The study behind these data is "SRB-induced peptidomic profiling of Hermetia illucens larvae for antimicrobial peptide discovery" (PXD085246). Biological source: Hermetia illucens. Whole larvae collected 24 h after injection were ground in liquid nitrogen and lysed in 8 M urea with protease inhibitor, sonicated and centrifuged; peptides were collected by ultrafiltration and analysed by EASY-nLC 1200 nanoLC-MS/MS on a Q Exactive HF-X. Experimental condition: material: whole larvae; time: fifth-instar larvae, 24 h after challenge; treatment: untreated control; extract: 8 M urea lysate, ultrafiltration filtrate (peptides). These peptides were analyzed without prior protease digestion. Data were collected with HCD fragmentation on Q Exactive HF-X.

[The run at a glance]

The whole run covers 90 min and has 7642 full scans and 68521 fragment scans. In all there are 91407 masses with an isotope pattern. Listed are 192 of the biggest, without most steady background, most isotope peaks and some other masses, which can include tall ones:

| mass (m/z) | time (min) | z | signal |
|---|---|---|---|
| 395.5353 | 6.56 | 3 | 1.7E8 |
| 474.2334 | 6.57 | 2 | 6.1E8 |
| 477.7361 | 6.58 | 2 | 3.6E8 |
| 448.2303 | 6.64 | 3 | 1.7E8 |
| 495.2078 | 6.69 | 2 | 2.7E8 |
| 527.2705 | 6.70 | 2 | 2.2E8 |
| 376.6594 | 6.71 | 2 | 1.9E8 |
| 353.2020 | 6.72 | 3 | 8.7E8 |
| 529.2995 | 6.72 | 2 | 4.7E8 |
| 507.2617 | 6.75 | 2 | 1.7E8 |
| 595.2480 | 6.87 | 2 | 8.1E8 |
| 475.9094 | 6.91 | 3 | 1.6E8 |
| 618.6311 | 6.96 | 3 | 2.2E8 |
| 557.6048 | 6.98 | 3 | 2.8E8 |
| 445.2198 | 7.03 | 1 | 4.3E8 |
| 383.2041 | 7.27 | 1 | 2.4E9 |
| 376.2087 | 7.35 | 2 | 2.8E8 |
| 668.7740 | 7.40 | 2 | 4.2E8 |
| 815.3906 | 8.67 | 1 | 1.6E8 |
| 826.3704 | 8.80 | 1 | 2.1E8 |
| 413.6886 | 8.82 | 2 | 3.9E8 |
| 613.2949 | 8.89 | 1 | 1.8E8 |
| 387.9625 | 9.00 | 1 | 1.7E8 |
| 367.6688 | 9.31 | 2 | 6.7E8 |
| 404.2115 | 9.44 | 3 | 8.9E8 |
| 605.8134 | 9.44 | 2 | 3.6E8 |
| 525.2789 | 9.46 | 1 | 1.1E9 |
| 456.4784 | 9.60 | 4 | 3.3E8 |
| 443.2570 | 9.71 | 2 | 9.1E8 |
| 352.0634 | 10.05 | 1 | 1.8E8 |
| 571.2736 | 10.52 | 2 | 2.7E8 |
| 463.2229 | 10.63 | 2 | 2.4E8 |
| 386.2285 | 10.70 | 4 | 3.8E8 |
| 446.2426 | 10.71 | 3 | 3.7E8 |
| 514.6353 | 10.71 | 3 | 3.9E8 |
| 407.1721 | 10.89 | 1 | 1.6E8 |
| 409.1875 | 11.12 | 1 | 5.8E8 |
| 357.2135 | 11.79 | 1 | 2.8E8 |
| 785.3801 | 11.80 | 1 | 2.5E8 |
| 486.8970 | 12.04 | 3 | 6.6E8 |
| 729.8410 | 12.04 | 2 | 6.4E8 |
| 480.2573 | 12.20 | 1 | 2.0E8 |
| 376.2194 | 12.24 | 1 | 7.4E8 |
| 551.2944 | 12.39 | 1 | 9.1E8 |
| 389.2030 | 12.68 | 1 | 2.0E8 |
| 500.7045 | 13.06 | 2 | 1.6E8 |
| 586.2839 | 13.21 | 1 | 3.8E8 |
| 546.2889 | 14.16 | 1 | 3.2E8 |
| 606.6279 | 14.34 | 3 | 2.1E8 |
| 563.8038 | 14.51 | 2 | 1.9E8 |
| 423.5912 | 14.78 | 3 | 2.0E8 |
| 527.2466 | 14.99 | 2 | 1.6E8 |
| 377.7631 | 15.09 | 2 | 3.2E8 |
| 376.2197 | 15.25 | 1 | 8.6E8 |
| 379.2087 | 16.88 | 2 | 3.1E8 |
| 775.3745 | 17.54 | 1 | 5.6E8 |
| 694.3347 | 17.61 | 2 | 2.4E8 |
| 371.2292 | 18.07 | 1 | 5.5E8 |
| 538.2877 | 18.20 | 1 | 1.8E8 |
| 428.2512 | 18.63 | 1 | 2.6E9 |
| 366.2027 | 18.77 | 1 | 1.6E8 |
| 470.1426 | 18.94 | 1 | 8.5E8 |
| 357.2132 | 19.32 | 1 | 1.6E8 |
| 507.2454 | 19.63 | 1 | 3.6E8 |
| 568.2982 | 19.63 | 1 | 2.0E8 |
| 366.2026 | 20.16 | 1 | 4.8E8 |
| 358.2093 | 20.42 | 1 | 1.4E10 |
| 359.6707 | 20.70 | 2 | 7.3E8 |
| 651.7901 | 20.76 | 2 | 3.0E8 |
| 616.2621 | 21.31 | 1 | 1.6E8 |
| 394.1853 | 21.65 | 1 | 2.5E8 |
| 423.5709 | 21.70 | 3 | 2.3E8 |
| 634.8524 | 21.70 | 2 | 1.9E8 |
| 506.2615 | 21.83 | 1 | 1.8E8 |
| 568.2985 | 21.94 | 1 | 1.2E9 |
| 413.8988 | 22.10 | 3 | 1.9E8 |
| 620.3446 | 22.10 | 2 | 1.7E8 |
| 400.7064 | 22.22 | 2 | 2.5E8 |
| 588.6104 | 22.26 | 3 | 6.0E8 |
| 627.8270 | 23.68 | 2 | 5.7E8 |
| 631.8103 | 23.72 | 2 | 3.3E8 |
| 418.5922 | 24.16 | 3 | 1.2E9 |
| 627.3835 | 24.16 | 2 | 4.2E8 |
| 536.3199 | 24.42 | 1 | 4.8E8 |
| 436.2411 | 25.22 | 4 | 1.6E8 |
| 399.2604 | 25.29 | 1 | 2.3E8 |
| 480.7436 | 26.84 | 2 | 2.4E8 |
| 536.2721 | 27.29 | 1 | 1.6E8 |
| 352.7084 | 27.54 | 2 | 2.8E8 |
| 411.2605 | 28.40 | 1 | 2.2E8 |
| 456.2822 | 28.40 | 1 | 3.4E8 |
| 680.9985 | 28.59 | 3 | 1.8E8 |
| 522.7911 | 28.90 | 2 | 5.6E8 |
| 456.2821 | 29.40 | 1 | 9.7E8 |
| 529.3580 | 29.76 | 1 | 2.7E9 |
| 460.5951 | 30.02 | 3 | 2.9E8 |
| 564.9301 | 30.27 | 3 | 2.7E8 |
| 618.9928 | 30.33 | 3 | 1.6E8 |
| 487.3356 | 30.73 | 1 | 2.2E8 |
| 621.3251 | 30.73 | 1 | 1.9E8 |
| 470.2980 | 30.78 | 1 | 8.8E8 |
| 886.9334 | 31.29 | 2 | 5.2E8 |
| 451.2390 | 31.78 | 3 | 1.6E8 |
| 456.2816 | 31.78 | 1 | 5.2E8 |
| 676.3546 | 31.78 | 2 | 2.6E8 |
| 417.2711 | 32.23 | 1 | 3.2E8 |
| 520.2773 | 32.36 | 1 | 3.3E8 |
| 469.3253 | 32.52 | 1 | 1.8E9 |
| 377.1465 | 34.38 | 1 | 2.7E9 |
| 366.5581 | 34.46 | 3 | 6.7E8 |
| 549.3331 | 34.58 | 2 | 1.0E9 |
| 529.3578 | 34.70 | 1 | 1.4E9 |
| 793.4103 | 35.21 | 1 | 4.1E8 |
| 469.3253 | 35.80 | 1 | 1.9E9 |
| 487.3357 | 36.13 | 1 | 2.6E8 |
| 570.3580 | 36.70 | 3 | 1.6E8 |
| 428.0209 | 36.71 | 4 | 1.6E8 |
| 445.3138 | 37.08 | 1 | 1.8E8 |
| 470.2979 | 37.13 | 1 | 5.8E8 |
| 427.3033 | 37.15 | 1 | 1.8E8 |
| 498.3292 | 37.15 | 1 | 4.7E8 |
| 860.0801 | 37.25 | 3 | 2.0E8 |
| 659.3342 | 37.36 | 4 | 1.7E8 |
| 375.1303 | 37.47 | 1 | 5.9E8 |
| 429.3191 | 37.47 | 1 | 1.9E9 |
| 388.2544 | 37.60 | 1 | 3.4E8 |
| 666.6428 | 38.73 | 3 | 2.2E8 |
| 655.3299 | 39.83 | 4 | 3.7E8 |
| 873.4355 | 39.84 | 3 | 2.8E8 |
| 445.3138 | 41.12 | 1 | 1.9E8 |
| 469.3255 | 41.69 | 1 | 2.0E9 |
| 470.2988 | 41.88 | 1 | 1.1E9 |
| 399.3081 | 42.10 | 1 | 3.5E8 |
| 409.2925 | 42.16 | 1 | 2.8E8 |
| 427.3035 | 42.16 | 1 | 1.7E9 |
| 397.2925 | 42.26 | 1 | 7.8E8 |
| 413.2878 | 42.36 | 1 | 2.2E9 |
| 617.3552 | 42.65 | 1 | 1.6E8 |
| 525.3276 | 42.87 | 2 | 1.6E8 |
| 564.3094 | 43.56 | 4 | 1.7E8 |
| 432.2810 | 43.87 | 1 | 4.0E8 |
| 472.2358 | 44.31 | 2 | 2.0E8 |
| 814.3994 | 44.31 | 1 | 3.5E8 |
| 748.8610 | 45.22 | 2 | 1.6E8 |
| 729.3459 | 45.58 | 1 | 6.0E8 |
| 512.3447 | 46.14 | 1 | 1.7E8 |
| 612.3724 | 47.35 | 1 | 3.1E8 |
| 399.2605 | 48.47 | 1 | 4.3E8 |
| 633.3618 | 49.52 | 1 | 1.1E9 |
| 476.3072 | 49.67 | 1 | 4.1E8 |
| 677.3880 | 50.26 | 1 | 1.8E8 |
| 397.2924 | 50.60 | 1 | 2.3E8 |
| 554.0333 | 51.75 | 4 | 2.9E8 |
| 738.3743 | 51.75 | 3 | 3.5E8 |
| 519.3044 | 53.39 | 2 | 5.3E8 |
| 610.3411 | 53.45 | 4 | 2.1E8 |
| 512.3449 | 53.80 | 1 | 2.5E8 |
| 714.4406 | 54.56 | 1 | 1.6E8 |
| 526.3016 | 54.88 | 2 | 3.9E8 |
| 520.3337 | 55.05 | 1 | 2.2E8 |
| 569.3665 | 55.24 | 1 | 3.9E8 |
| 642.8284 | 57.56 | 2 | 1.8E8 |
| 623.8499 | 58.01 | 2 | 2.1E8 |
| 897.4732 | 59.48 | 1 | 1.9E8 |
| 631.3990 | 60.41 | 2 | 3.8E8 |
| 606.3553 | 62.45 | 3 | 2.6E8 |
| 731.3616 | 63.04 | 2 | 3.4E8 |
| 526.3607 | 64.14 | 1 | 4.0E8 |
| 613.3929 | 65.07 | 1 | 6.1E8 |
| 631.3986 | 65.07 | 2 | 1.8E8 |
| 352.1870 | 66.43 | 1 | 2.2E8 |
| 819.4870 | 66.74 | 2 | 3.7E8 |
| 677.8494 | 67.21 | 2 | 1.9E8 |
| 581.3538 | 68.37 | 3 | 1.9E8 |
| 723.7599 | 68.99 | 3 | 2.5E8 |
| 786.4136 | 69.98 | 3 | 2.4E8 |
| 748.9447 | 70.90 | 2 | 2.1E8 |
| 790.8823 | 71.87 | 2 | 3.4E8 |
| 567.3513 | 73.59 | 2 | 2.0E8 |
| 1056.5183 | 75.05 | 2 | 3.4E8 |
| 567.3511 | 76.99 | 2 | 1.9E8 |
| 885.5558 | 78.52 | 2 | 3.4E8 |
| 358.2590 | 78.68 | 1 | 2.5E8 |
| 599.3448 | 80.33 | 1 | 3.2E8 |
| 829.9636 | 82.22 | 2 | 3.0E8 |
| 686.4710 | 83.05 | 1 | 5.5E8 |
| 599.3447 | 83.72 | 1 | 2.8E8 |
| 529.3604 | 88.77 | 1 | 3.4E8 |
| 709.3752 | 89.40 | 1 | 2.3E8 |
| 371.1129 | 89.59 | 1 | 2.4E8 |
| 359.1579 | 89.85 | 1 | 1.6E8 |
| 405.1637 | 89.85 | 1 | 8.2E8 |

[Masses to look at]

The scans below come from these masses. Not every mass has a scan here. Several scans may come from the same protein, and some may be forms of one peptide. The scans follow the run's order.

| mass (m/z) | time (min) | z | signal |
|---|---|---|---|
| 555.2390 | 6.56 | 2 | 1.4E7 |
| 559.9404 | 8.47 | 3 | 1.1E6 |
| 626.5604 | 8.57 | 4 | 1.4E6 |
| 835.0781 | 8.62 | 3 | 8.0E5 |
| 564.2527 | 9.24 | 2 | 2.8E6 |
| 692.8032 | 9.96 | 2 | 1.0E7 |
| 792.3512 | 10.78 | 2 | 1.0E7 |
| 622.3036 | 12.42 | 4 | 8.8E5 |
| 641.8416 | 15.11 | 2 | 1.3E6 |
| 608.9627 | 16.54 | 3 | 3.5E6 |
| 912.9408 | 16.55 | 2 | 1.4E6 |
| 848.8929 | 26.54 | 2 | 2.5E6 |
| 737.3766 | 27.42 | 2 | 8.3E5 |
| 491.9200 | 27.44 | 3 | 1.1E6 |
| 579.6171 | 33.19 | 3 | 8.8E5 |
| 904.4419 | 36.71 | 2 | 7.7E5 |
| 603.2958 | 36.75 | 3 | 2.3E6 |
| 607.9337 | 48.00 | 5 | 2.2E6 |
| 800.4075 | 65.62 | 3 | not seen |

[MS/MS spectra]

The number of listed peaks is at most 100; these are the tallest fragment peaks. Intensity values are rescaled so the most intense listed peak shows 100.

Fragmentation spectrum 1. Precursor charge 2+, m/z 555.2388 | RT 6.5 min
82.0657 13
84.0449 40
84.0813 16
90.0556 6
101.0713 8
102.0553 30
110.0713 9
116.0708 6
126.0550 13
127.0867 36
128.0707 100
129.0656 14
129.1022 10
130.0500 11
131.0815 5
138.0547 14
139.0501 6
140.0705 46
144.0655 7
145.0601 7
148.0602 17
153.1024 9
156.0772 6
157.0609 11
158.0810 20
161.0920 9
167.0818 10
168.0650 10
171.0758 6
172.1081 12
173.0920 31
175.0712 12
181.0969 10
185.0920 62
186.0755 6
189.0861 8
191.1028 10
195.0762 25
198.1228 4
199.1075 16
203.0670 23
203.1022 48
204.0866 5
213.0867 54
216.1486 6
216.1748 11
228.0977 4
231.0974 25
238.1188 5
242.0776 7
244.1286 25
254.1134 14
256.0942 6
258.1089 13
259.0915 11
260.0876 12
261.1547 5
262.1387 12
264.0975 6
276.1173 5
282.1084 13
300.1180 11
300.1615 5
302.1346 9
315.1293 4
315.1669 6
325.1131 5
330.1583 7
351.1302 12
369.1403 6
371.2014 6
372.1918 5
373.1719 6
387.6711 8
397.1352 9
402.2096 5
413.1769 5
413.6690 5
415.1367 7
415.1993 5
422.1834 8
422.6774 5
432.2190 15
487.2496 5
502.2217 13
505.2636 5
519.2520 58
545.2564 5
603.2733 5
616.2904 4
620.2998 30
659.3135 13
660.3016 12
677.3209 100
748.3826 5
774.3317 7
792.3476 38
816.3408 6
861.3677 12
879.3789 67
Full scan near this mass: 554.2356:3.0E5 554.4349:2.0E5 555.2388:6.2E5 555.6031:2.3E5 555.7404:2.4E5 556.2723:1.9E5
Ranked matches:
#1 ETSDGTSRQE - 0.99
From: Uncharacterized protein (HERILL_LOCUS6159, A0A7R8UM20)
Peak annotations: 84.0449 [E-H2O immonium] | 101.0713 [Q immonium] | 102.0553 [a1] | 130.0500 [y1-H2O] | 148.0602 [y1] | 161.0920 [int(TS-CO)] | 171.0758 [int(TS-H2O)] | 175.0712 [int(SD-CO)] | 189.0861 [int(TS)] | 203.0670 [int(SD)] | 203.1022 [a2] | 213.0867 [b2-H2O] | 231.0974 [b2] | 242.0776 [int(SDG-H2O)] | 258.1089 [y2-H2O] | 259.0915 [y2-NH3] | 260.0876 [int(SDG)] | 276.1173 [y2] | 300.1180 [b3-H2O] | 330.1583 [y6-H2O^2] | 387.6711 [y7-H2O^2] | 402.2096 [int(GTSR)] | 432.2190 [y3] | 502.2217 [y4-NH3] | 519.2520 [y4] | 603.2733 [y5-NH3] | 620.2998 [y5] | 659.3135 [y6-H2O] | 677.3209 [y6] | 774.3317 [y7-H2O] | 792.3476 [y7] | 816.3408 [b8-H2O] | 861.3677 [y8-H2O] | 879.3789 [y8]

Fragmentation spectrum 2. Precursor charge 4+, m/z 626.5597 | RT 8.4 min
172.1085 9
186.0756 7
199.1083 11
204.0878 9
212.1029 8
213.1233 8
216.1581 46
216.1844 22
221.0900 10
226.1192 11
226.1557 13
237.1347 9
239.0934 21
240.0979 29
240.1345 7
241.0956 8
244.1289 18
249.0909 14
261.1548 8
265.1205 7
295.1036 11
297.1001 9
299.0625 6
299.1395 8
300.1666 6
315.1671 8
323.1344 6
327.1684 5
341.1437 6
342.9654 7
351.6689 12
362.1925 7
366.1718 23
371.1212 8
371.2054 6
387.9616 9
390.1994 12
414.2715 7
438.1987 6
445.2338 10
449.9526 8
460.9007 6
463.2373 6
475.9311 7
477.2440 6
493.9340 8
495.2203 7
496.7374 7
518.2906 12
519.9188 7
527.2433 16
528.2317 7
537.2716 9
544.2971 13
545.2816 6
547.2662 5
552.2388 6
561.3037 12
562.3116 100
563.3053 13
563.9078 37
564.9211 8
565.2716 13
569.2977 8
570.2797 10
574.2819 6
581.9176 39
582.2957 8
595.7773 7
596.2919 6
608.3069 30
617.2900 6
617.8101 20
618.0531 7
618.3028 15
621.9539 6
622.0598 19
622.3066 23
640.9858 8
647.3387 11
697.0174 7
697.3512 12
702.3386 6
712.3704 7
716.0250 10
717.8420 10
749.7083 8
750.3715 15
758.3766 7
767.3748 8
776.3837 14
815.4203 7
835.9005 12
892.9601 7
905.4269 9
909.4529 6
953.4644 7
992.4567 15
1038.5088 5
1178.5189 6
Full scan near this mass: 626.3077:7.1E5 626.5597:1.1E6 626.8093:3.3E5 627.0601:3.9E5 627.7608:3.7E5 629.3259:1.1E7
Ranked matches:
#1 QQTGPAHLHVKENASEEEKNEK - 0.99
From: SHSP domain-containing protein (HERILL_LOCUS5750, A0A7R8YUG9)
Peak annotations: 226.1192 [int(GPA)] | 240.0979 [b2-NH3] | 315.1671 [y5-H2O^2] | 327.1684 [int(TGPA)] | 341.1437 [b3-NH3] | 351.6689 [b7-H2O^2] | 390.1994 [y3] | 495.2203 [b5-NH3] | 496.7374 [y8^2] | 518.2906 [y4] | 537.2716 [y19^4] | 565.2716 [b6-H2O] | 622.0598 [precursor-H2O^4] | 622.3066 [precursor-NH3^4] | 640.9858 [y16^3] | 647.3387 [y5] | 697.0174 [y18^3] | 697.3512 [y18^3 13C] | 702.3386 [b7-H2O] | 716.0250 [y19^3] | 717.8420 [y12^2] | 749.7083 [y20^3] | 758.3766 [y6-H2O] | 767.3748 [y13^2] | 776.3837 [y6] | 815.4203 [b8-H2O] | 835.9005 [y14^2] | 905.4269 [y7] | 953.4644 [b9-NH3] | 992.4567 [y8]

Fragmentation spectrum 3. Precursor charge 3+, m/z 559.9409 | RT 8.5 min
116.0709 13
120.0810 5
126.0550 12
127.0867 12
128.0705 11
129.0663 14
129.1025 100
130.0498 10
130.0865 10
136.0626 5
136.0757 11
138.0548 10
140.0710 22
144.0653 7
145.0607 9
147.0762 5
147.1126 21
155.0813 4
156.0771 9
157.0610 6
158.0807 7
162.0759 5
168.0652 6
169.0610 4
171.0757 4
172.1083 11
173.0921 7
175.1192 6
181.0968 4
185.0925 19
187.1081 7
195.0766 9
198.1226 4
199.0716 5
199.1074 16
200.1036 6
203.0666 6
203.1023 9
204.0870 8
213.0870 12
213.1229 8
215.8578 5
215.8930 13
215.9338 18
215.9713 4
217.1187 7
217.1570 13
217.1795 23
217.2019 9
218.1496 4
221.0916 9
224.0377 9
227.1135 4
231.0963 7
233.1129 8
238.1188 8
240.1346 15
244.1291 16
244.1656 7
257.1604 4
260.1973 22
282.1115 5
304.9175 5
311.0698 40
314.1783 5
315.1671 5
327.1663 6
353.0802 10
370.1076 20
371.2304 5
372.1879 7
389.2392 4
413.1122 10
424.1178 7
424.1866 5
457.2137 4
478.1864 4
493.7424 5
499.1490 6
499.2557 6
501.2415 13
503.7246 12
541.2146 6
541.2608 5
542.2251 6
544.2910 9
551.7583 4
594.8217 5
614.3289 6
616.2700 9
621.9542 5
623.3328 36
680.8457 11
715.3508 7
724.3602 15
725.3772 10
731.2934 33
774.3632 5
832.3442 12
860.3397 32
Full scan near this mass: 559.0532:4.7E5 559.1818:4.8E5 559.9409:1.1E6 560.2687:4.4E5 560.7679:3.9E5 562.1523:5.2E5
Ranked matches:
#1 ETSDGTSRQEQAQLK - 0.99
From: Uncharacterized protein (HERILL_LOCUS6159, A0A7R8UM20)
Peak annotations: 129.1025 [y1-H2O] | 130.0865 [y1-NH3] | 147.1126 [y1] | 203.1023 [a2] | 213.0870 [b2-H2O] | 231.0963 [b2] | 260.1973 [y2] | 371.2304 [y3-NH3] | 544.2910 [y9^2] | 594.8217 [y10^2] | 614.3289 [y11-H2O^2] | 623.3328 [y11^2] | 680.8457 [y12^2] | 715.3508 [y13-H2O^2] | 724.3602 [y13^2]

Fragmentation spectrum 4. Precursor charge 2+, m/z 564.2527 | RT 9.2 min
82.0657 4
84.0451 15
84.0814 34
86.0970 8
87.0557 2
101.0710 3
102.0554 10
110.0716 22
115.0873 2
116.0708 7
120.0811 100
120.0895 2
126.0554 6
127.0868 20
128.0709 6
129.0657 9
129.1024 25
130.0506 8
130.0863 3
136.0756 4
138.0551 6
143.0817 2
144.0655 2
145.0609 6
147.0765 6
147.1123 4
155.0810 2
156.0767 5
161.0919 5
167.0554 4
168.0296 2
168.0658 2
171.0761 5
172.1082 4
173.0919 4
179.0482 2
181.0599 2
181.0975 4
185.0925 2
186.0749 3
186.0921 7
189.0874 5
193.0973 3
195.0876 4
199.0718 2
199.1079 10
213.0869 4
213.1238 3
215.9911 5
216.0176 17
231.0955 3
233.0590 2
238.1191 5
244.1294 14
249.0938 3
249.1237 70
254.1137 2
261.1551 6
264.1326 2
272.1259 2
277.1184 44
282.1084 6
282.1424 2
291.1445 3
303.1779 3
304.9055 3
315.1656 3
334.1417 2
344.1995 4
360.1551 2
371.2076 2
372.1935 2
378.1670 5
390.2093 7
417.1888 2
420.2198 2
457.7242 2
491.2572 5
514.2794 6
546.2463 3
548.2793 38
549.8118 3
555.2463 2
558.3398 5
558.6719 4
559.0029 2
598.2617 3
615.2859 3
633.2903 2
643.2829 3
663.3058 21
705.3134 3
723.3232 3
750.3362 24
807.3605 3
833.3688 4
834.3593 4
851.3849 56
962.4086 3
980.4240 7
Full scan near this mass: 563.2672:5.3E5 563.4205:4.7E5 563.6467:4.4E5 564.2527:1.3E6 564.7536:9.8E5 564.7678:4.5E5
Ranked matches:
#1 FETSDGTSRQ - 0.99
From: Uncharacterized protein (HERILL_LOCUS6159, A0A7R8UM20)
Peak annotations: 84.0451 [E-H2O immonium] | 101.0710 [Q immonium] | 102.0554 [E immonium] | 120.0811 [F immonium] | 129.0657 [y1-H2O] | 130.0506 [y1-NH3] | 147.0765 [y1] | 161.0919 [int(TS-CO)] | 171.0761 [int(TS-H2O)] | 189.0874 [int(TS)] | 213.0869 [int(ET-H2O)] | 231.0955 [int(ET)] | 249.1237 [a2] | 277.1184 [b2] | 303.1779 [y2] | 360.1551 [b3-H2O] | 378.1670 [b3] | 390.2093 [y3] | 417.1888 [y8-H2O^2] | 491.2572 [y4] | 548.2793 [y5] | 555.2463 [precursor-H2O^2] | 663.3058 [y6] | 750.3362 [y7] | 833.3688 [y8-H2O] | 834.3593 [y8-NH3] | 851.3849 [y8] | 962.4086 [y9-H2O] | 980.4240 [y9]

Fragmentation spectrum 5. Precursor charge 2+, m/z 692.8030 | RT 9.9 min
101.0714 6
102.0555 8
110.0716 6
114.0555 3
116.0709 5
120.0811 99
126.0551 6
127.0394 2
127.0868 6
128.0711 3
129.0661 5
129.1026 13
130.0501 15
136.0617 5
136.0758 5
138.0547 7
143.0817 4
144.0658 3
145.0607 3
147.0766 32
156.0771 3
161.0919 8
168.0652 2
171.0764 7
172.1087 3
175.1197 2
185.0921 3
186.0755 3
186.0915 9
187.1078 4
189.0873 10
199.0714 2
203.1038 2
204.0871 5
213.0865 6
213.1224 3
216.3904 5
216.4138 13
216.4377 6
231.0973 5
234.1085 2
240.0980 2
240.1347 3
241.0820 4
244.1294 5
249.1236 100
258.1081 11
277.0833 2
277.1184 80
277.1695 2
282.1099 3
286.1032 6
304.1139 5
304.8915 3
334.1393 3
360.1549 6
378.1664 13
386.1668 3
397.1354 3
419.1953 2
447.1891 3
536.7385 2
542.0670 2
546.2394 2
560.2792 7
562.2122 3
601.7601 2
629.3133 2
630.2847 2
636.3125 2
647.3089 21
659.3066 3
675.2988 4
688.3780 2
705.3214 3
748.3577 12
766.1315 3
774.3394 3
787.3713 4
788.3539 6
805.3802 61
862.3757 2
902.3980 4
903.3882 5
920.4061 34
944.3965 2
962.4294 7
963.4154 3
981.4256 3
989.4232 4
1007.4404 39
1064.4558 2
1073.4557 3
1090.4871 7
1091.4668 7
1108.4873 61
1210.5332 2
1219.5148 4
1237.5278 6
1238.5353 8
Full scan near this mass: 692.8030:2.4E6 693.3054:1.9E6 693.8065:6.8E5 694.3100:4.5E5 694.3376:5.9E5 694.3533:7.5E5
Relative to scan 4, this peptide measures about 257.10 Da heavier. The peaks in common include scan 4's b2, b3 and y1. Moved by the same mass: that scan's y2 to 560.2792 (y4 here), y3 to 647.3089 (y5 here), y4 to 748.3577 (y6 here), y5 to 805.3802 (y7 here), y6 to 920.4061 (y8 here).
Ranked matches:
#1 FETSDGTSRQEQ - 0.99
From: Uncharacterized protein (HERILL_LOCUS6159, A0A7R8UM20)
Peak annotations: 101.0714 [Q immonium] | 102.0555 [E immonium] | 120.0811 [F immonium] | 129.0661 [y1-H2O] | 130.0501 [y1-NH3] | 147.0766 [y1] | 161.0919 [int(TS-CO)] | 171.0764 [int(TS-H2O)] | 189.0873 [int(TS)] | 203.1038 [int(ET-CO)] | 213.0865 [int(ET-H2O)] | 231.0973 [int(ET)] | 249.1236 [a2] | 258.1081 [y2-H2O] | 277.1184 [b2] | 286.1032 [int(TSD-H2O)] | 304.1139 [int(TSD)] | 360.1549 [b3-H2O] | 378.1664 [b3] | 386.1668 [y3-H2O] | 447.1891 [b4-H2O] | 546.2394 [b10-H2O^2] | 560.2792 [y4] | 562.2122 [b5-H2O] | 630.2847 [y5-NH3] | 647.3089 [y5] | 748.3577 [y6] | 787.3713 [y7-H2O] | 788.3539 [y7-NH3] | 805.3802 [y7] | 902.3980 [y8-H2O] | 903.3882 [y8-NH3] | 920.4061 [y8] | 963.4154 [b9-H2O] | 981.4256 [b9] | 989.4232 [y9-H2O] | 1007.4404 [y9] | 1091.4668 [b10-H2O] | 1108.4873 [y10] | 1210.5332 [a11] | 1219.5148 [y11-H2O] | 1237.5278 [y11] | 1238.5353 [b11]

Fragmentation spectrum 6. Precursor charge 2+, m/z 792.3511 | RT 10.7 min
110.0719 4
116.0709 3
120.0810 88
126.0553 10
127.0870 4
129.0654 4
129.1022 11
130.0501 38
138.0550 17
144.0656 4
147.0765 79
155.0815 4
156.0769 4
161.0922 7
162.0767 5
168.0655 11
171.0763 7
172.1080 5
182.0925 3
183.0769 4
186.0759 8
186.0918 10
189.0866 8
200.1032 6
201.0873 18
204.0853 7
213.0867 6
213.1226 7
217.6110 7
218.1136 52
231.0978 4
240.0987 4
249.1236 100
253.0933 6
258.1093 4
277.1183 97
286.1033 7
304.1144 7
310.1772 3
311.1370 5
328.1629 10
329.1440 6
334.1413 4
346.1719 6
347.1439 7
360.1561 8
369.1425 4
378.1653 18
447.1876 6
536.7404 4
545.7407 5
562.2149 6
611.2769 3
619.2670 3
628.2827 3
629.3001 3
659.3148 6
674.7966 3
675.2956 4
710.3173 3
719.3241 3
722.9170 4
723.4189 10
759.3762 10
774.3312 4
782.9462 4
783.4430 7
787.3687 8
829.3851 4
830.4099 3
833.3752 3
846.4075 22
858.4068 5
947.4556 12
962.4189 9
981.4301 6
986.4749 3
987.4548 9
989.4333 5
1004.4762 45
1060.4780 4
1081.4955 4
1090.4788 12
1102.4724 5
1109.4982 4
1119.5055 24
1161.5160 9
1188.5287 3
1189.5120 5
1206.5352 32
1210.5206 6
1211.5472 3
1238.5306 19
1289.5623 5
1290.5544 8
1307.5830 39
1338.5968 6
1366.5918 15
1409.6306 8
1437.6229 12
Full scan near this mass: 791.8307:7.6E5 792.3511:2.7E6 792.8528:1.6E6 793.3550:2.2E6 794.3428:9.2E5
Compared with scan 5, the neutral mass is about 199.10 Da heavier. Shared peaks include that scan's b2, b3, b9, b11 and y1. Moved by the same mass: scan 5's y4 to 759.3762 (y6 here), y5 to 846.4075 (y7 here), y6 to 947.4556 (y8 here), y7 to 1004.4762 (y9 here), y8 to 1119.5055 (y10 here).
Ranked matches:
#1 FETSDGTSRQEQAQ - 0.99
From: Uncharacterized protein (HERILL_LOCUS6159, A0A7R8UM20)
Peak annotations: 120.0810 [F immonium] | 129.0654 [y1-H2O] | 130.0501 [y1-NH3] | 147.0765 [y1] | 161.0922 [int(TS-CO)] | 171.0763 [int(TS-H2O)] | 189.0866 [int(TS)] | 200.1032 [y2-H2O] | 201.0873 [y2-NH3] | 213.0867 [int(ET-H2O)] | 218.1136 [y2] | 231.0978 [int(ET)] | 240.0987 [int(QE-H2O)] | 249.1236 [a2] | 258.1093 [int(QE)] | 277.1183 [b2] | 286.1033 [int(TSD-H2O)] | 304.1144 [int(TSD)] | 328.1629 [y3-H2O] | 329.1440 [y3-NH3] | 346.1719 [y3] | 360.1561 [b3-H2O] | 378.1653 [b3] | 447.1876 [b4-H2O] | 562.2149 [b5-H2O] | 674.7966 [b12-H2O^2] | 675.2956 [b12-H2O^2 13C] | 710.3173 [b13-H2O^2] | 759.3762 [y6] | 829.3851 [y7-NH3] | 846.4075 [y7] | 947.4556 [y8] | 981.4301 [b9] | 986.4749 [y9-H2O] | 987.4548 [y9-NH3] | 1004.4762 [y9] | 1102.4724 [y10-NH3] | 1119.5055 [y10] | 1188.5287 [y11-H2O] | 1189.5120 [y11-NH3] | 1206.5352 [y11] | 1238.5306 [b11] | 1289.5623 [y12-H2O] | 1290.5544 [y12-NH3] | 1307.5830 [y12] | 1338.5968 [a12] | 1366.5918 [b12] | 1409.6306 [a13] | 1437.6229 [b13]

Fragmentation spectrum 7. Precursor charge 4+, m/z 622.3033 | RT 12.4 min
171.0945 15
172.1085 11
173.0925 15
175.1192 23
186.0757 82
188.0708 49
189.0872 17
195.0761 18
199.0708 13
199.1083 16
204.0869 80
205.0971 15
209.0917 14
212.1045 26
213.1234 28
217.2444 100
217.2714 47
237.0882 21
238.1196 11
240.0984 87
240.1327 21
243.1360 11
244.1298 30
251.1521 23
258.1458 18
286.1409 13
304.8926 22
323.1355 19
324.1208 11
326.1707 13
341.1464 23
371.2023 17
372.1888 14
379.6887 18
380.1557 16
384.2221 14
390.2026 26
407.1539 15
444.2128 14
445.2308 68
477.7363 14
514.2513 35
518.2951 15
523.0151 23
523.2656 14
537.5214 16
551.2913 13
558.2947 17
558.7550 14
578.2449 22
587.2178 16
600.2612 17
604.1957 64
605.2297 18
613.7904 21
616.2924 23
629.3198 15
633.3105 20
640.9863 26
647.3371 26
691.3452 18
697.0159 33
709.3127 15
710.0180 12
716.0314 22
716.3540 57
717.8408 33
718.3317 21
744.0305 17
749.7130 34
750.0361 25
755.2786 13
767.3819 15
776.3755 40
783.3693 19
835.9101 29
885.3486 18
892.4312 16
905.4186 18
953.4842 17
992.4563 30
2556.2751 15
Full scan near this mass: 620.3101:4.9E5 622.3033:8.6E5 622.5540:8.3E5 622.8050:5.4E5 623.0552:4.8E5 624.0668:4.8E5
Relative to scan 2, the neutral mass is about 17.03 Da lighter. Recurring here: that scan's y8, y12^2, y13^2, y14^2, y16^3, y18^3, y19^3 and y20^3.
Ranked matches:
#1 (-17.03)-QQTGPAHLHVKENASEEEKNEK - 0.99
From: SHSP domain-containing protein (HERILL_LOCUS5750, A0A7R8YUG9)
Peak annotations: 212.1045 [a2] | 240.0984 [b2] | 258.1458 [y2-H2O] | 323.1355 [b3-H2O] | 324.1208 [b3-NH3] | 341.1464 [b3] | 372.1888 [y3-H2O] | 379.6887 [y6-H2O^2] | 380.1557 [b4-H2O] | 390.2026 [y3] | 444.2128 [y7-H2O^2] | 518.2951 [y4] | 629.3198 [y5-H2O] | 640.9863 [y16^3] | 647.3371 [y5] | 697.0159 [y18^3] | 709.3127 [y12-NH3^2] | 716.0314 [y19^3] | 717.8408 [y12^2] | 749.7130 [y20^3] | 767.3819 [y13^2] | 776.3755 [y6] | 835.9101 [y14^2] | 892.4312 [y15^2] | 905.4186 [y7] | 992.4563 [y8]

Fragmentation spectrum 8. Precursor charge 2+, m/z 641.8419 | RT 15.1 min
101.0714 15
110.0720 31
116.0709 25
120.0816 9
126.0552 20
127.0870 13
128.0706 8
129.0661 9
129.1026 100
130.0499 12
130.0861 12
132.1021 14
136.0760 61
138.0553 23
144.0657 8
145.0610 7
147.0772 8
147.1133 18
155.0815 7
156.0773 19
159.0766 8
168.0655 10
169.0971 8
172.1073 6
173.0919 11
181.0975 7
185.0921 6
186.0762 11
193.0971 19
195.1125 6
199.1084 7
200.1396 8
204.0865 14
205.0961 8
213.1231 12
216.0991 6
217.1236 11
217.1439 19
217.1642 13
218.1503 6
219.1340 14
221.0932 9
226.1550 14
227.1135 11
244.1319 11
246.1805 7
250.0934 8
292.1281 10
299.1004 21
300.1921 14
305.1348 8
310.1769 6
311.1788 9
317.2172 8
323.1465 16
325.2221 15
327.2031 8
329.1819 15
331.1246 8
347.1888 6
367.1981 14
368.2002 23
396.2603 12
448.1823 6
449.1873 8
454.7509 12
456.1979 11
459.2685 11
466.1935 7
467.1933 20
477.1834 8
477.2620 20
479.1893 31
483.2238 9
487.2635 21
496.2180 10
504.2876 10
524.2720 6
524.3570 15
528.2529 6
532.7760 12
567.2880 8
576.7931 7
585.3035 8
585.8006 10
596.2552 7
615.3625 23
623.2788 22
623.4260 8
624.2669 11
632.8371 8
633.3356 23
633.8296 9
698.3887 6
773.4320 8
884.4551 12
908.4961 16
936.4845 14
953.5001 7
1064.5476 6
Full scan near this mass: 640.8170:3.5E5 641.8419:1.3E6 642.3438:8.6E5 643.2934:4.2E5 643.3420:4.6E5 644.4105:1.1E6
Ranked matches:
#1 SRSGVKTGYQSL - 0.99
From: Fatty acid synthase (HERILL_LOCUS8760, A0A7R8YUM2)
Peak annotations: 101.0714 [Q immonium] | 132.1021 [y1] | 136.0760 [Y immonium] | 219.1340 [y2] | 227.1135 [b2-NH3] | 329.1819 [y3-H2O] | 347.1888 [y3] | 459.2685 [a5] | 487.2635 [b5] | 524.2720 [b10-NH3^2] | 532.7760 [b10^2] | 567.2880 [y5] | 615.3625 [b6] | 632.8371 [precursor-H2O^2] | 633.3356 [precursor-NH3^2] | 698.3887 [b7-H2O] | 773.4320 [b8] | 908.4961 [a9] | 936.4845 [b9] | 1064.5476 [b10]

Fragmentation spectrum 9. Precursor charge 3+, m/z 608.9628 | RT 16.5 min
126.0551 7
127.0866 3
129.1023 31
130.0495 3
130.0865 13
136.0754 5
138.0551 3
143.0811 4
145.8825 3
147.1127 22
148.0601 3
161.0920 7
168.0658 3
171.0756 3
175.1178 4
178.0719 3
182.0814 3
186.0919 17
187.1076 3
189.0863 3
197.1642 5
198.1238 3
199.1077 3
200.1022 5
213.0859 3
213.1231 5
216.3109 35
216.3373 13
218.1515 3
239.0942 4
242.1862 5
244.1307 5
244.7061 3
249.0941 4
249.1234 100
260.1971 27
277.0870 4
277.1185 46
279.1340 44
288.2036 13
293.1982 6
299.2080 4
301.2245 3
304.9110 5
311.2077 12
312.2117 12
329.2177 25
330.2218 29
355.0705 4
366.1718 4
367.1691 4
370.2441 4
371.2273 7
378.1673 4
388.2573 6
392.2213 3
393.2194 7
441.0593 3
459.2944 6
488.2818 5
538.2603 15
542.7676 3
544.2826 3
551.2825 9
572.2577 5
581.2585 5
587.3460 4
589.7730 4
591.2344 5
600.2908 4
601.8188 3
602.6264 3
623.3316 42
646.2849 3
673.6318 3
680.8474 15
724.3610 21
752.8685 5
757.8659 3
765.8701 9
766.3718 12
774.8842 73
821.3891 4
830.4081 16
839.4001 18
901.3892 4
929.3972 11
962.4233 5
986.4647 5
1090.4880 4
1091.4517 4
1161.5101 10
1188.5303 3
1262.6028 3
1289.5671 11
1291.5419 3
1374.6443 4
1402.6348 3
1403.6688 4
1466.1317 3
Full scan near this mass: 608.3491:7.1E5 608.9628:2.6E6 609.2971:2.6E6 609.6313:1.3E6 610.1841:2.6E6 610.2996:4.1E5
Relative to scan 3, this peptide measures about 147.07 Da heavier. The peaks in common include scan 3's y1, y2, y11^2, y12^2 and y13^2. Shifted by that mass: that scan's b2 to 378.1673 (b3 here).
Ranked matches:
#1 FETSDGTSRQEQAQLK - 0.99
From: Uncharacterized protein (HERILL_LOCUS6159, A0A7R8UM20)
Peak annotations: 129.1023 [y1-H2O] | 130.0865 [y1-NH3] | 147.1127 [y1] | 161.0920 [int(TS-CO)] | 171.0756 [int(TS-H2O)] | 189.0863 [int(TS)] | 200.1022 [int(QA)] | 242.1862 [y2-H2O] | 249.1234 [a2] | 260.1971 [y2] | 277.1185 [b2] | 370.2441 [y3-H2O] | 371.2273 [y3-NH3] | 378.1673 [b3] | 388.2573 [y3] | 459.2944 [y4] | 587.3460 [y5] | 623.3316 [y11^2] | 680.8474 [y12^2] | 724.3610 [y13^2] | 765.8701 [y14-H2O^2] | 766.3718 [y14-NH3^2] | 774.8842 [y14^2] | 830.4081 [y15-H2O^2] | 839.4001 [y15^2]

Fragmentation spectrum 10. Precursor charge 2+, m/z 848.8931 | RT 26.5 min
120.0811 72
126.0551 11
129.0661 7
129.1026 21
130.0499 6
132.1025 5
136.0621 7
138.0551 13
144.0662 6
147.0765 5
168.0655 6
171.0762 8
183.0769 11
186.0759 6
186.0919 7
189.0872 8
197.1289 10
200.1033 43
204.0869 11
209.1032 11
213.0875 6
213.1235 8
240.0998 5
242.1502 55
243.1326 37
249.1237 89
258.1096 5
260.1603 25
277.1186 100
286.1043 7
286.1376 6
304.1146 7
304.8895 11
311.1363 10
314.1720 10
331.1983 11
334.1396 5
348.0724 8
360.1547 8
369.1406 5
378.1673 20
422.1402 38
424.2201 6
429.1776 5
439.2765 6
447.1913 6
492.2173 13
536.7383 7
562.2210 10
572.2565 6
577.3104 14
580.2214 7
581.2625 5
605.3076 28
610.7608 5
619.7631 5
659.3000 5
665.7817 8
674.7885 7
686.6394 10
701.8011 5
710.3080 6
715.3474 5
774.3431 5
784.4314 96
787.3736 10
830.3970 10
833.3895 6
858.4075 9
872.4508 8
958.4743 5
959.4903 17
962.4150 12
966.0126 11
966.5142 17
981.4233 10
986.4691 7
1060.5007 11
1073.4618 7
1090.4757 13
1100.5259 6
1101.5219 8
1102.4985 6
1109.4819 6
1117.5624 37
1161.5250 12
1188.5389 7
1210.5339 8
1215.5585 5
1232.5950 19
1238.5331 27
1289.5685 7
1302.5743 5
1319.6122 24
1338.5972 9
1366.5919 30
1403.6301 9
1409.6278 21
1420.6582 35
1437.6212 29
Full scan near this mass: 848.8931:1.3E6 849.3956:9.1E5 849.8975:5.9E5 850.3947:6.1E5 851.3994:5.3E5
Relative to scan 6, this peptide measures about 113.08 Da heavier. Recurring here: that scan's b2, b3, b9, b11, b12 and b13. Shifted by that mass: scan 6's y1 to 260.1603 (y2 here), y2 to 331.1983 (y3 here), y6 to 872.4508 (y7 here), y7 to 959.4903 (y8 here), y9 to 1117.5624 (y10 here).
Ranked matches:
#1 FETSDGTSRQEQAQL - 0.99
From: Uncharacterized protein (HERILL_LOCUS6159, A0A7R8UM20)
Peak annotations: 120.0811 [F immonium] | 132.1025 [y1] | 171.0762 [int(TS-H2O)] | 189.0872 [int(TS)] | 200.1033 [int(QA)] | 240.0998 [int(QE-H2O)] | 242.1502 [y2-H2O] | 243.1326 [y2-NH3] | 249.1237 [a2] | 258.1096 [int(QE)] | 260.1603 [y2] | 277.1186 [b2] | 286.1043 [int(TSD-H2O)] | 304.1146 [int(TSD)] | 314.1720 [y3-NH3] | 331.1983 [y3] | 360.1547 [b3-H2O] | 378.1673 [b3] | 447.1913 [b4-H2O] | 562.2210 [b5-H2O] | 580.2214 [b5] | 610.7608 [b11-H2O^2] | 619.7631 [b11^2] | 674.7885 [b12-H2O^2] | 710.3080 [b13-H2O^2] | 774.3431 [b14-H2O^2] | 872.4508 [y7] | 959.4903 [y8] | 981.4233 [b9] | 1100.5259 [y10-NH3] | 1101.5219 [y10-NH3 13C] | 1109.4819 [b10] | 1117.5624 [y10] | 1210.5339 [a11] | 1215.5585 [y11-NH3] | 1232.5950 [y11] | 1238.5331 [b11] | 1302.5743 [y12-NH3] | 1319.6122 [y12] | 1338.5972 [a12] | 1366.5919 [b12] | 1403.6301 [y13-NH3] | 1409.6278 [a13] | 1420.6582 [y13] | 1437.6212 [b13]

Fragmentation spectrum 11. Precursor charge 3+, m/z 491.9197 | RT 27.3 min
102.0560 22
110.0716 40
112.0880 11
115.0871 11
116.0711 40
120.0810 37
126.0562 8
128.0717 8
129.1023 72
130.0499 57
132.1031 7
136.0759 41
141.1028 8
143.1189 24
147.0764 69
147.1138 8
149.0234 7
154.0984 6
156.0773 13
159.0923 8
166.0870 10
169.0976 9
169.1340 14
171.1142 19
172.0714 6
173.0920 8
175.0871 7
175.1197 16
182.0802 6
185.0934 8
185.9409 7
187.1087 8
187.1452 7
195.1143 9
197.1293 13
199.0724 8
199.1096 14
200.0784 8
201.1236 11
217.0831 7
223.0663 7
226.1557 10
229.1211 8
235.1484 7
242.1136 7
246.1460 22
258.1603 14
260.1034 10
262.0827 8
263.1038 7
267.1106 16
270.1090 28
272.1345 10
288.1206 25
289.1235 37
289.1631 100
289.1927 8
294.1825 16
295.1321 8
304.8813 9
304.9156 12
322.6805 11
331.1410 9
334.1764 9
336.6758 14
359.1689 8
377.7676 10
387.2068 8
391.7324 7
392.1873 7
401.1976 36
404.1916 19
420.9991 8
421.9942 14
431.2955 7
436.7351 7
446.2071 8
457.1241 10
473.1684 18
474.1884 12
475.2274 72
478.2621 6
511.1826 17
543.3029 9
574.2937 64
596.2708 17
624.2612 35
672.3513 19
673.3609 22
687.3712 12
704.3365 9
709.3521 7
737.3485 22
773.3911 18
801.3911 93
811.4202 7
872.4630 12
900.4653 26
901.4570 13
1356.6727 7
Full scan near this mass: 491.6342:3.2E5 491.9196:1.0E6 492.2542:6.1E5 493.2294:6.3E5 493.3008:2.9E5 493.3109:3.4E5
Ranked matches:
#1 PARFAEEVVADNR - 0.99
From: Fatty acid synthase (HERILL_LOCUS8760, A0A7R8YUM2)
Peak annotations: 102.0560 [E immonium] | 112.0880 [R-NH3 immonium] | 120.0810 [F immonium] | 141.1028 [a2] | 154.0984 [b3-H2O^2] | 169.0976 [b2] | 175.1197 [y1] | 272.1345 [y2-NH3] | 289.1631 [y2] | 336.6758 [b6^2] | 392.1873 [b7-H2O^2] | 401.1976 [b7^2] | 404.1916 [y3] | 475.2274 [y4] | 543.3029 [b5] | 574.2937 [y5] | 672.3513 [b6] | 673.3609 [y6] | 773.3911 [a7] | 801.3911 [b7] | 872.4630 [a8] | 900.4653 [b8]

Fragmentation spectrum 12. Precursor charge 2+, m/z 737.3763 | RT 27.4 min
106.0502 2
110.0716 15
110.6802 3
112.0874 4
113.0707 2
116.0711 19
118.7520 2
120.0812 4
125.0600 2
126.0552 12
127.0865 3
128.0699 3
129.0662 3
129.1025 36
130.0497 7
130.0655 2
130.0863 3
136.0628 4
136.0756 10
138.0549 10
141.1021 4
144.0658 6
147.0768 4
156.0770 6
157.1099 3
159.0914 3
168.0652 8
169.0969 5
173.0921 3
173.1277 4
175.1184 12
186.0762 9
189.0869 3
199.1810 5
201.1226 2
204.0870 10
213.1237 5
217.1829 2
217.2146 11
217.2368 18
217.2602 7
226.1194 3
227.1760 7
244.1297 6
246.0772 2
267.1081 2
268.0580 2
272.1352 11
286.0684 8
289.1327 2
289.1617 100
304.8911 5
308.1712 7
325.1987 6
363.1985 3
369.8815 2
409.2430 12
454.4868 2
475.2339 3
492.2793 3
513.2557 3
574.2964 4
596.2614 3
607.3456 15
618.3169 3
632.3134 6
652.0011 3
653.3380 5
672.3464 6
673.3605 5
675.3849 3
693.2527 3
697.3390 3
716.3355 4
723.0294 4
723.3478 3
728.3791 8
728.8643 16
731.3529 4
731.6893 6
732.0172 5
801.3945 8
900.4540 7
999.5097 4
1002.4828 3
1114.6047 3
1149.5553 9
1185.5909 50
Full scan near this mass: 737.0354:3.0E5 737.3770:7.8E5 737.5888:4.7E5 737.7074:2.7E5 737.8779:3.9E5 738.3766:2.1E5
Same neutral mass as scan 11, at another charge and at about the same time. Shared peaks include that scan's b6, b7, b8, y1, y2, y4, y5 and y6.
Ranked matches:
#1 PARFAEEVVADNR - 0.99
From: Fatty acid synthase (HERILL_LOCUS8760, A0A7R8YUM2)
Peak annotations: 112.0874 [R-NH3 immonium] | 120.0812 [F immonium] | 141.1021 [a2] | 157.1099 [y1-H2O] | 169.0969 [b2] | 175.1184 [y1] | 272.1352 [y2-NH3] | 289.1617 [y2] | 308.1712 [b3-NH3] | 325.1987 [b3] | 475.2339 [y4] | 574.2964 [y5] | 653.3380 [y11^2] | 672.3464 [b6] | 673.3605 [y6] | 728.3791 [precursor-H2O^2] | 728.8643 [precursor-NH3^2] | 801.3945 [b7] | 900.4540 [b8] | 999.5097 [b9] | 1002.4828 [y9] | 1149.5553 [y10] | 1185.5909 [b11]

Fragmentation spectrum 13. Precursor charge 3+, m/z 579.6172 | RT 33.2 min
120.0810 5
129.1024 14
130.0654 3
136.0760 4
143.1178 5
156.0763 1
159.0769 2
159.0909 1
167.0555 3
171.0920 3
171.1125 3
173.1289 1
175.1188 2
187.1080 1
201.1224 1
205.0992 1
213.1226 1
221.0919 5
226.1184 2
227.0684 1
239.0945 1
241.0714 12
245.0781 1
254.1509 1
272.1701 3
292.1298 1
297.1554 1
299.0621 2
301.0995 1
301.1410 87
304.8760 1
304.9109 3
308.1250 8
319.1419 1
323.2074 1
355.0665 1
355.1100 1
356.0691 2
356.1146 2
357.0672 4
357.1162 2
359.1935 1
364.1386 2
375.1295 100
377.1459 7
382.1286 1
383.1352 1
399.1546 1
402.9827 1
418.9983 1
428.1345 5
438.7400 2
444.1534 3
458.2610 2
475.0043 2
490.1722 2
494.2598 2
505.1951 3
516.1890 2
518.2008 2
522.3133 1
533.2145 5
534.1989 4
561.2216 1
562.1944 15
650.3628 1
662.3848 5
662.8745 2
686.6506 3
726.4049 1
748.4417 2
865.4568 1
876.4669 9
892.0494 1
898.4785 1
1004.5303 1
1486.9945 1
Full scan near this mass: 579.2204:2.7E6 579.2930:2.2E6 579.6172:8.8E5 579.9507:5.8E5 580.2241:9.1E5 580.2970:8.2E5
Ranked matches:
#1 VADENGFQPEGAHLPR - 0.90
From: Uncharacterized protein (HERILL_LOCUS6159, A0A7R8UM20)
Peak annotations: 120.0810 [F immonium] | 143.1178 [a2] | 171.1125 [b2] | 175.1188 [y1] | 272.1701 [y2] | 438.7400 [y8^2] | 494.2598 [y9-NH3^2] | 522.3133 [y4] | 650.3628 [y6] | 876.4669 [y8] | 1004.5303 [y9]

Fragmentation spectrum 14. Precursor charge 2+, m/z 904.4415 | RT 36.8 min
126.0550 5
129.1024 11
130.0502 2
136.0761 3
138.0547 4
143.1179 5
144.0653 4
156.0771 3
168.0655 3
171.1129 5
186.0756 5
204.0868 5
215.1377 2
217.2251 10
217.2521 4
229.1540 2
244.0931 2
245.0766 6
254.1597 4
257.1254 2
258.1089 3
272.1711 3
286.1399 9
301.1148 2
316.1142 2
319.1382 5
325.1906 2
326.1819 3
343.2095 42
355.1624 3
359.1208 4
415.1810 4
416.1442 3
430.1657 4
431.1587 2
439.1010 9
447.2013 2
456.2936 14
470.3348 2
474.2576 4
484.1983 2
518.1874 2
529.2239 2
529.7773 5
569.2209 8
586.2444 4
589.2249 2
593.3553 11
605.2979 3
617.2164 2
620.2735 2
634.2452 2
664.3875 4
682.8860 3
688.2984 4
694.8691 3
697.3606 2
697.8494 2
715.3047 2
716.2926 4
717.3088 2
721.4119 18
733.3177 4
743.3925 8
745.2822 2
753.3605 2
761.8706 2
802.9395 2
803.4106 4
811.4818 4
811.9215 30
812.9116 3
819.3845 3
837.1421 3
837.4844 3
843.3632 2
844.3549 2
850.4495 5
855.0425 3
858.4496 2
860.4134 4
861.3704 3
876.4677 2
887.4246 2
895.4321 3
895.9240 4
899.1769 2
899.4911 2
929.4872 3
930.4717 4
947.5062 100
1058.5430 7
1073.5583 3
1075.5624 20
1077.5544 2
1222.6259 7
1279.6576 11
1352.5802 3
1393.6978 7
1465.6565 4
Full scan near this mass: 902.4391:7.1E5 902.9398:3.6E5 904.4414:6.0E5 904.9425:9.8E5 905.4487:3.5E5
Relative to scan 13, the neutral mass is about 71.04 Da heavier. Recurring here: scan 13's b2. Shifted by that mass, divided by the ion's charge: that scan's y2 to 343.2095 (y3 here), y4 to 593.3553 (y5 here), y6 to 721.4119 (y7 here), y8 to 947.5062 (y9 here), y8^2 to 474.2576 (y9^2 here).
Ranked matches:
#1 VADENGFQPEGAHLPRA - 0.99
From: Uncharacterized protein (HERILL_LOCUS6159, A0A7R8UM20)
Peak annotations: 143.1179 [a2] | 171.1129 [b2] | 244.0931 [int(EN)] | 245.0766 [int(DE)] | 254.1597 [int(PR)] | 258.1089 [int(EGA)] | 286.1399 [b3] | 301.1148 [int(ENG)] | 316.1142 [int(ADE)] | 319.1382 [int(NGF)] | 326.1819 [y3-NH3] | 343.2095 [y3] | 355.1624 [int(QPE)] | 359.1208 [int(DEN)] | 415.1810 [b4] | 416.1442 [int(DENG)] | 447.2013 [int(NGFQ)] | 456.2936 [y4] | 474.2576 [y9^2] | 529.2239 [b5] | 529.7773 [y10-NH3^2] | 569.2209 [b6-NH3] | 586.2444 [b6] | 593.3553 [y5] | 664.3875 [y6] | 697.3606 [y13^2] | 715.3047 [b7-H2O] | 716.2926 [b7-NH3] | 721.4119 [y7] | 733.3177 [b7] | 753.3605 [y14-NH3^2] | 761.8706 [y14^2] | 819.3845 [y15^2] | 843.3632 [b8-H2O] | 844.3549 [b8-NH3] | 850.4495 [y8] | 861.3704 [b8] | 895.4321 [precursor-H2O^2] | 895.9240 [precursor-NH3^2] | 929.4872 [y9-H2O] | 930.4717 [y9-NH3] | 947.5062 [y9] | 1058.5430 [y10-NH3] | 1075.5624 [y10] | 1222.6259 [y11] | 1279.6576 [y12] | 1352.5802 [b13] | 1393.6978 [y13] | 1465.6565 [b14]

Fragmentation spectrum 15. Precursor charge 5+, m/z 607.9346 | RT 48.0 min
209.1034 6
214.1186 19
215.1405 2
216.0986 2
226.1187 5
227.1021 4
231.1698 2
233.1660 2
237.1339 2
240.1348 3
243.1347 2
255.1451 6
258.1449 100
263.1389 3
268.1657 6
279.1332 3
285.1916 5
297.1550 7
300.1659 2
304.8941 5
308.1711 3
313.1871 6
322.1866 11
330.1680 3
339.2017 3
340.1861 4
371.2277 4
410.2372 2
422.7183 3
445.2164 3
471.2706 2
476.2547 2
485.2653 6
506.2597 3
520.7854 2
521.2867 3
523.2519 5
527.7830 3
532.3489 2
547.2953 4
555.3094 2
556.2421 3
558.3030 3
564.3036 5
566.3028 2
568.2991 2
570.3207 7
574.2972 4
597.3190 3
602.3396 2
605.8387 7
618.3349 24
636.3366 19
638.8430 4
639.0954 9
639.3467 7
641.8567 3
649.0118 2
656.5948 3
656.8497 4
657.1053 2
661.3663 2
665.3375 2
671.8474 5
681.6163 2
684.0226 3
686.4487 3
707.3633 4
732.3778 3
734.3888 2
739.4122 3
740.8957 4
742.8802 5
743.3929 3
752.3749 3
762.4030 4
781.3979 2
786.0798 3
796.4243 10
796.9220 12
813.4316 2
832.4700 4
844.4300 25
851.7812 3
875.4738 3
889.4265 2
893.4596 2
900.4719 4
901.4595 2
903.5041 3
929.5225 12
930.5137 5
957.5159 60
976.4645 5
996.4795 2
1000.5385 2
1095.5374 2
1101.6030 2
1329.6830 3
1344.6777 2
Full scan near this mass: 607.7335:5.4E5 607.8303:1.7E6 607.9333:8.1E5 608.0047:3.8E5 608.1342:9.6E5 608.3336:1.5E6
Ranked matches: no reliable match

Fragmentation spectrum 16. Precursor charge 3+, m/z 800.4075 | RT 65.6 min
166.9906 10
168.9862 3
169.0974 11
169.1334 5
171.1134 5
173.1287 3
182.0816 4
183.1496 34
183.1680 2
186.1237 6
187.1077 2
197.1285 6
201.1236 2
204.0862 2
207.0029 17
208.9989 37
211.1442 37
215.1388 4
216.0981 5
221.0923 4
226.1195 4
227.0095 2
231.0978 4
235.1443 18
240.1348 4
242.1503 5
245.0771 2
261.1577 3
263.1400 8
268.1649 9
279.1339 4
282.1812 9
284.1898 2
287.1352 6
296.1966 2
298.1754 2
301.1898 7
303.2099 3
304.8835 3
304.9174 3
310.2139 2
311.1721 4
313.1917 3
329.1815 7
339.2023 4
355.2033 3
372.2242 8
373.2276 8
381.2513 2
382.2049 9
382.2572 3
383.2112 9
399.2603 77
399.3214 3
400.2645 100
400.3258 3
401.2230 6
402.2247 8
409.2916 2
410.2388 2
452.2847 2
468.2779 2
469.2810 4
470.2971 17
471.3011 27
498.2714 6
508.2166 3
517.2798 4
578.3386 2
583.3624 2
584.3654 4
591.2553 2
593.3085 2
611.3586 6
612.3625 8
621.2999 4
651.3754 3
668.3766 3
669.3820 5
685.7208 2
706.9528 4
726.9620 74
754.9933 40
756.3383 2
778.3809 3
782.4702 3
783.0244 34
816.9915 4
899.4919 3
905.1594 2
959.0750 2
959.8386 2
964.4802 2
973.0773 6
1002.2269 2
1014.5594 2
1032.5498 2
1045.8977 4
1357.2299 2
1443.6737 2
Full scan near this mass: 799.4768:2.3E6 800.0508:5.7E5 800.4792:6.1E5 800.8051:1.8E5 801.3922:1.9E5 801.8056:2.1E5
Ranked matches: unidentified

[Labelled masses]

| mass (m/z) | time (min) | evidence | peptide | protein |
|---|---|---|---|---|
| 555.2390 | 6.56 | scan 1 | ETSDGTSRQE | Uncharacterized protein (A0A7R8UM20) |
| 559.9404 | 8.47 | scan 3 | ETSDGTSRQEQAQLK | Uncharacterized protein (A0A7R8UM20) |
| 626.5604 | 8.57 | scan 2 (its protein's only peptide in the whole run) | QQTGPAHLHVKENASEEEKNEK | SHSP domain-containing protein (A0A7R8YUG9) (rests on one peptide) |
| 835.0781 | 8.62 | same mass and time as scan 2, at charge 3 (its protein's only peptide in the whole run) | QQTGPAHLHVKENASEEEKNEK | SHSP domain-containing protein (A0A7R8YUG9) (rests on one peptide) |
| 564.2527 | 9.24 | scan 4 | FETSDGTSRQ | Uncharacterized protein (A0A7R8UM20) |
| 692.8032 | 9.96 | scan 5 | FETSDGTSRQEQ | Uncharacterized protein (A0A7R8UM20) |
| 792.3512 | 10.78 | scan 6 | FETSDGTSRQEQAQ | Uncharacterized protein (A0A7R8UM20) |
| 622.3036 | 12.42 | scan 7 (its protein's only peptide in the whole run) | (-17.03)-QQTGPAHLHVKENASEEEKNEK | SHSP domain-containing protein (A0A7R8YUG9) (rests on one peptide) |
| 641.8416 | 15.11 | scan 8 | SRSGVKTGYQSL | Fatty acid synthase (A0A7R8YUM2) |
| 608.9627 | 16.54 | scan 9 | FETSDGTSRQEQAQLK | Uncharacterized protein (A0A7R8UM20) |
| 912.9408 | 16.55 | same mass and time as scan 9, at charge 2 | FETSDGTSRQEQAQLK | Uncharacterized protein (A0A7R8UM20) |
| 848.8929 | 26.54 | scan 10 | FETSDGTSRQEQAQL | Uncharacterized protein (A0A7R8UM20) |
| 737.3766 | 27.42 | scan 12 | PARFAEEVVADNR | Fatty acid synthase (A0A7R8YUM2) |
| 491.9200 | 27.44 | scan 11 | PARFAEEVVADNR | Fatty acid synthase (A0A7R8YUM2) |
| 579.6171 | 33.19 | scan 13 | VADENGFQPEGAHLPR | Uncharacterized protein (A0A7R8UM20) |
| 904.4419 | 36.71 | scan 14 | VADENGFQPEGAHLPRA | Uncharacterized protein (A0A7R8UM20) |
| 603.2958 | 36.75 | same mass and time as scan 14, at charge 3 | VADENGFQPEGAHLPRA | Uncharacterized protein (A0A7R8UM20) |
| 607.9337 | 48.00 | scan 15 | unknown | - |
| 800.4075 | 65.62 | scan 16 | unknown | - |

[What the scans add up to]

- Scans 1, 3, 4, 5, 6, 9, 10, 13 and 14: 9 peptides of Uncharacterized protein (HERILL_LOCUS6159, A0A7R8UM20). These scans cover residues 44-59 and 89-105 of its 105 residues.
- Scans 8, 11 and 12: 2 peptides of Fatty acid synthase (HERILL_LOCUS8760, A0A7R8YUM2). These scans cover residues 2-14 and 1834-1845 of its 2416 residues.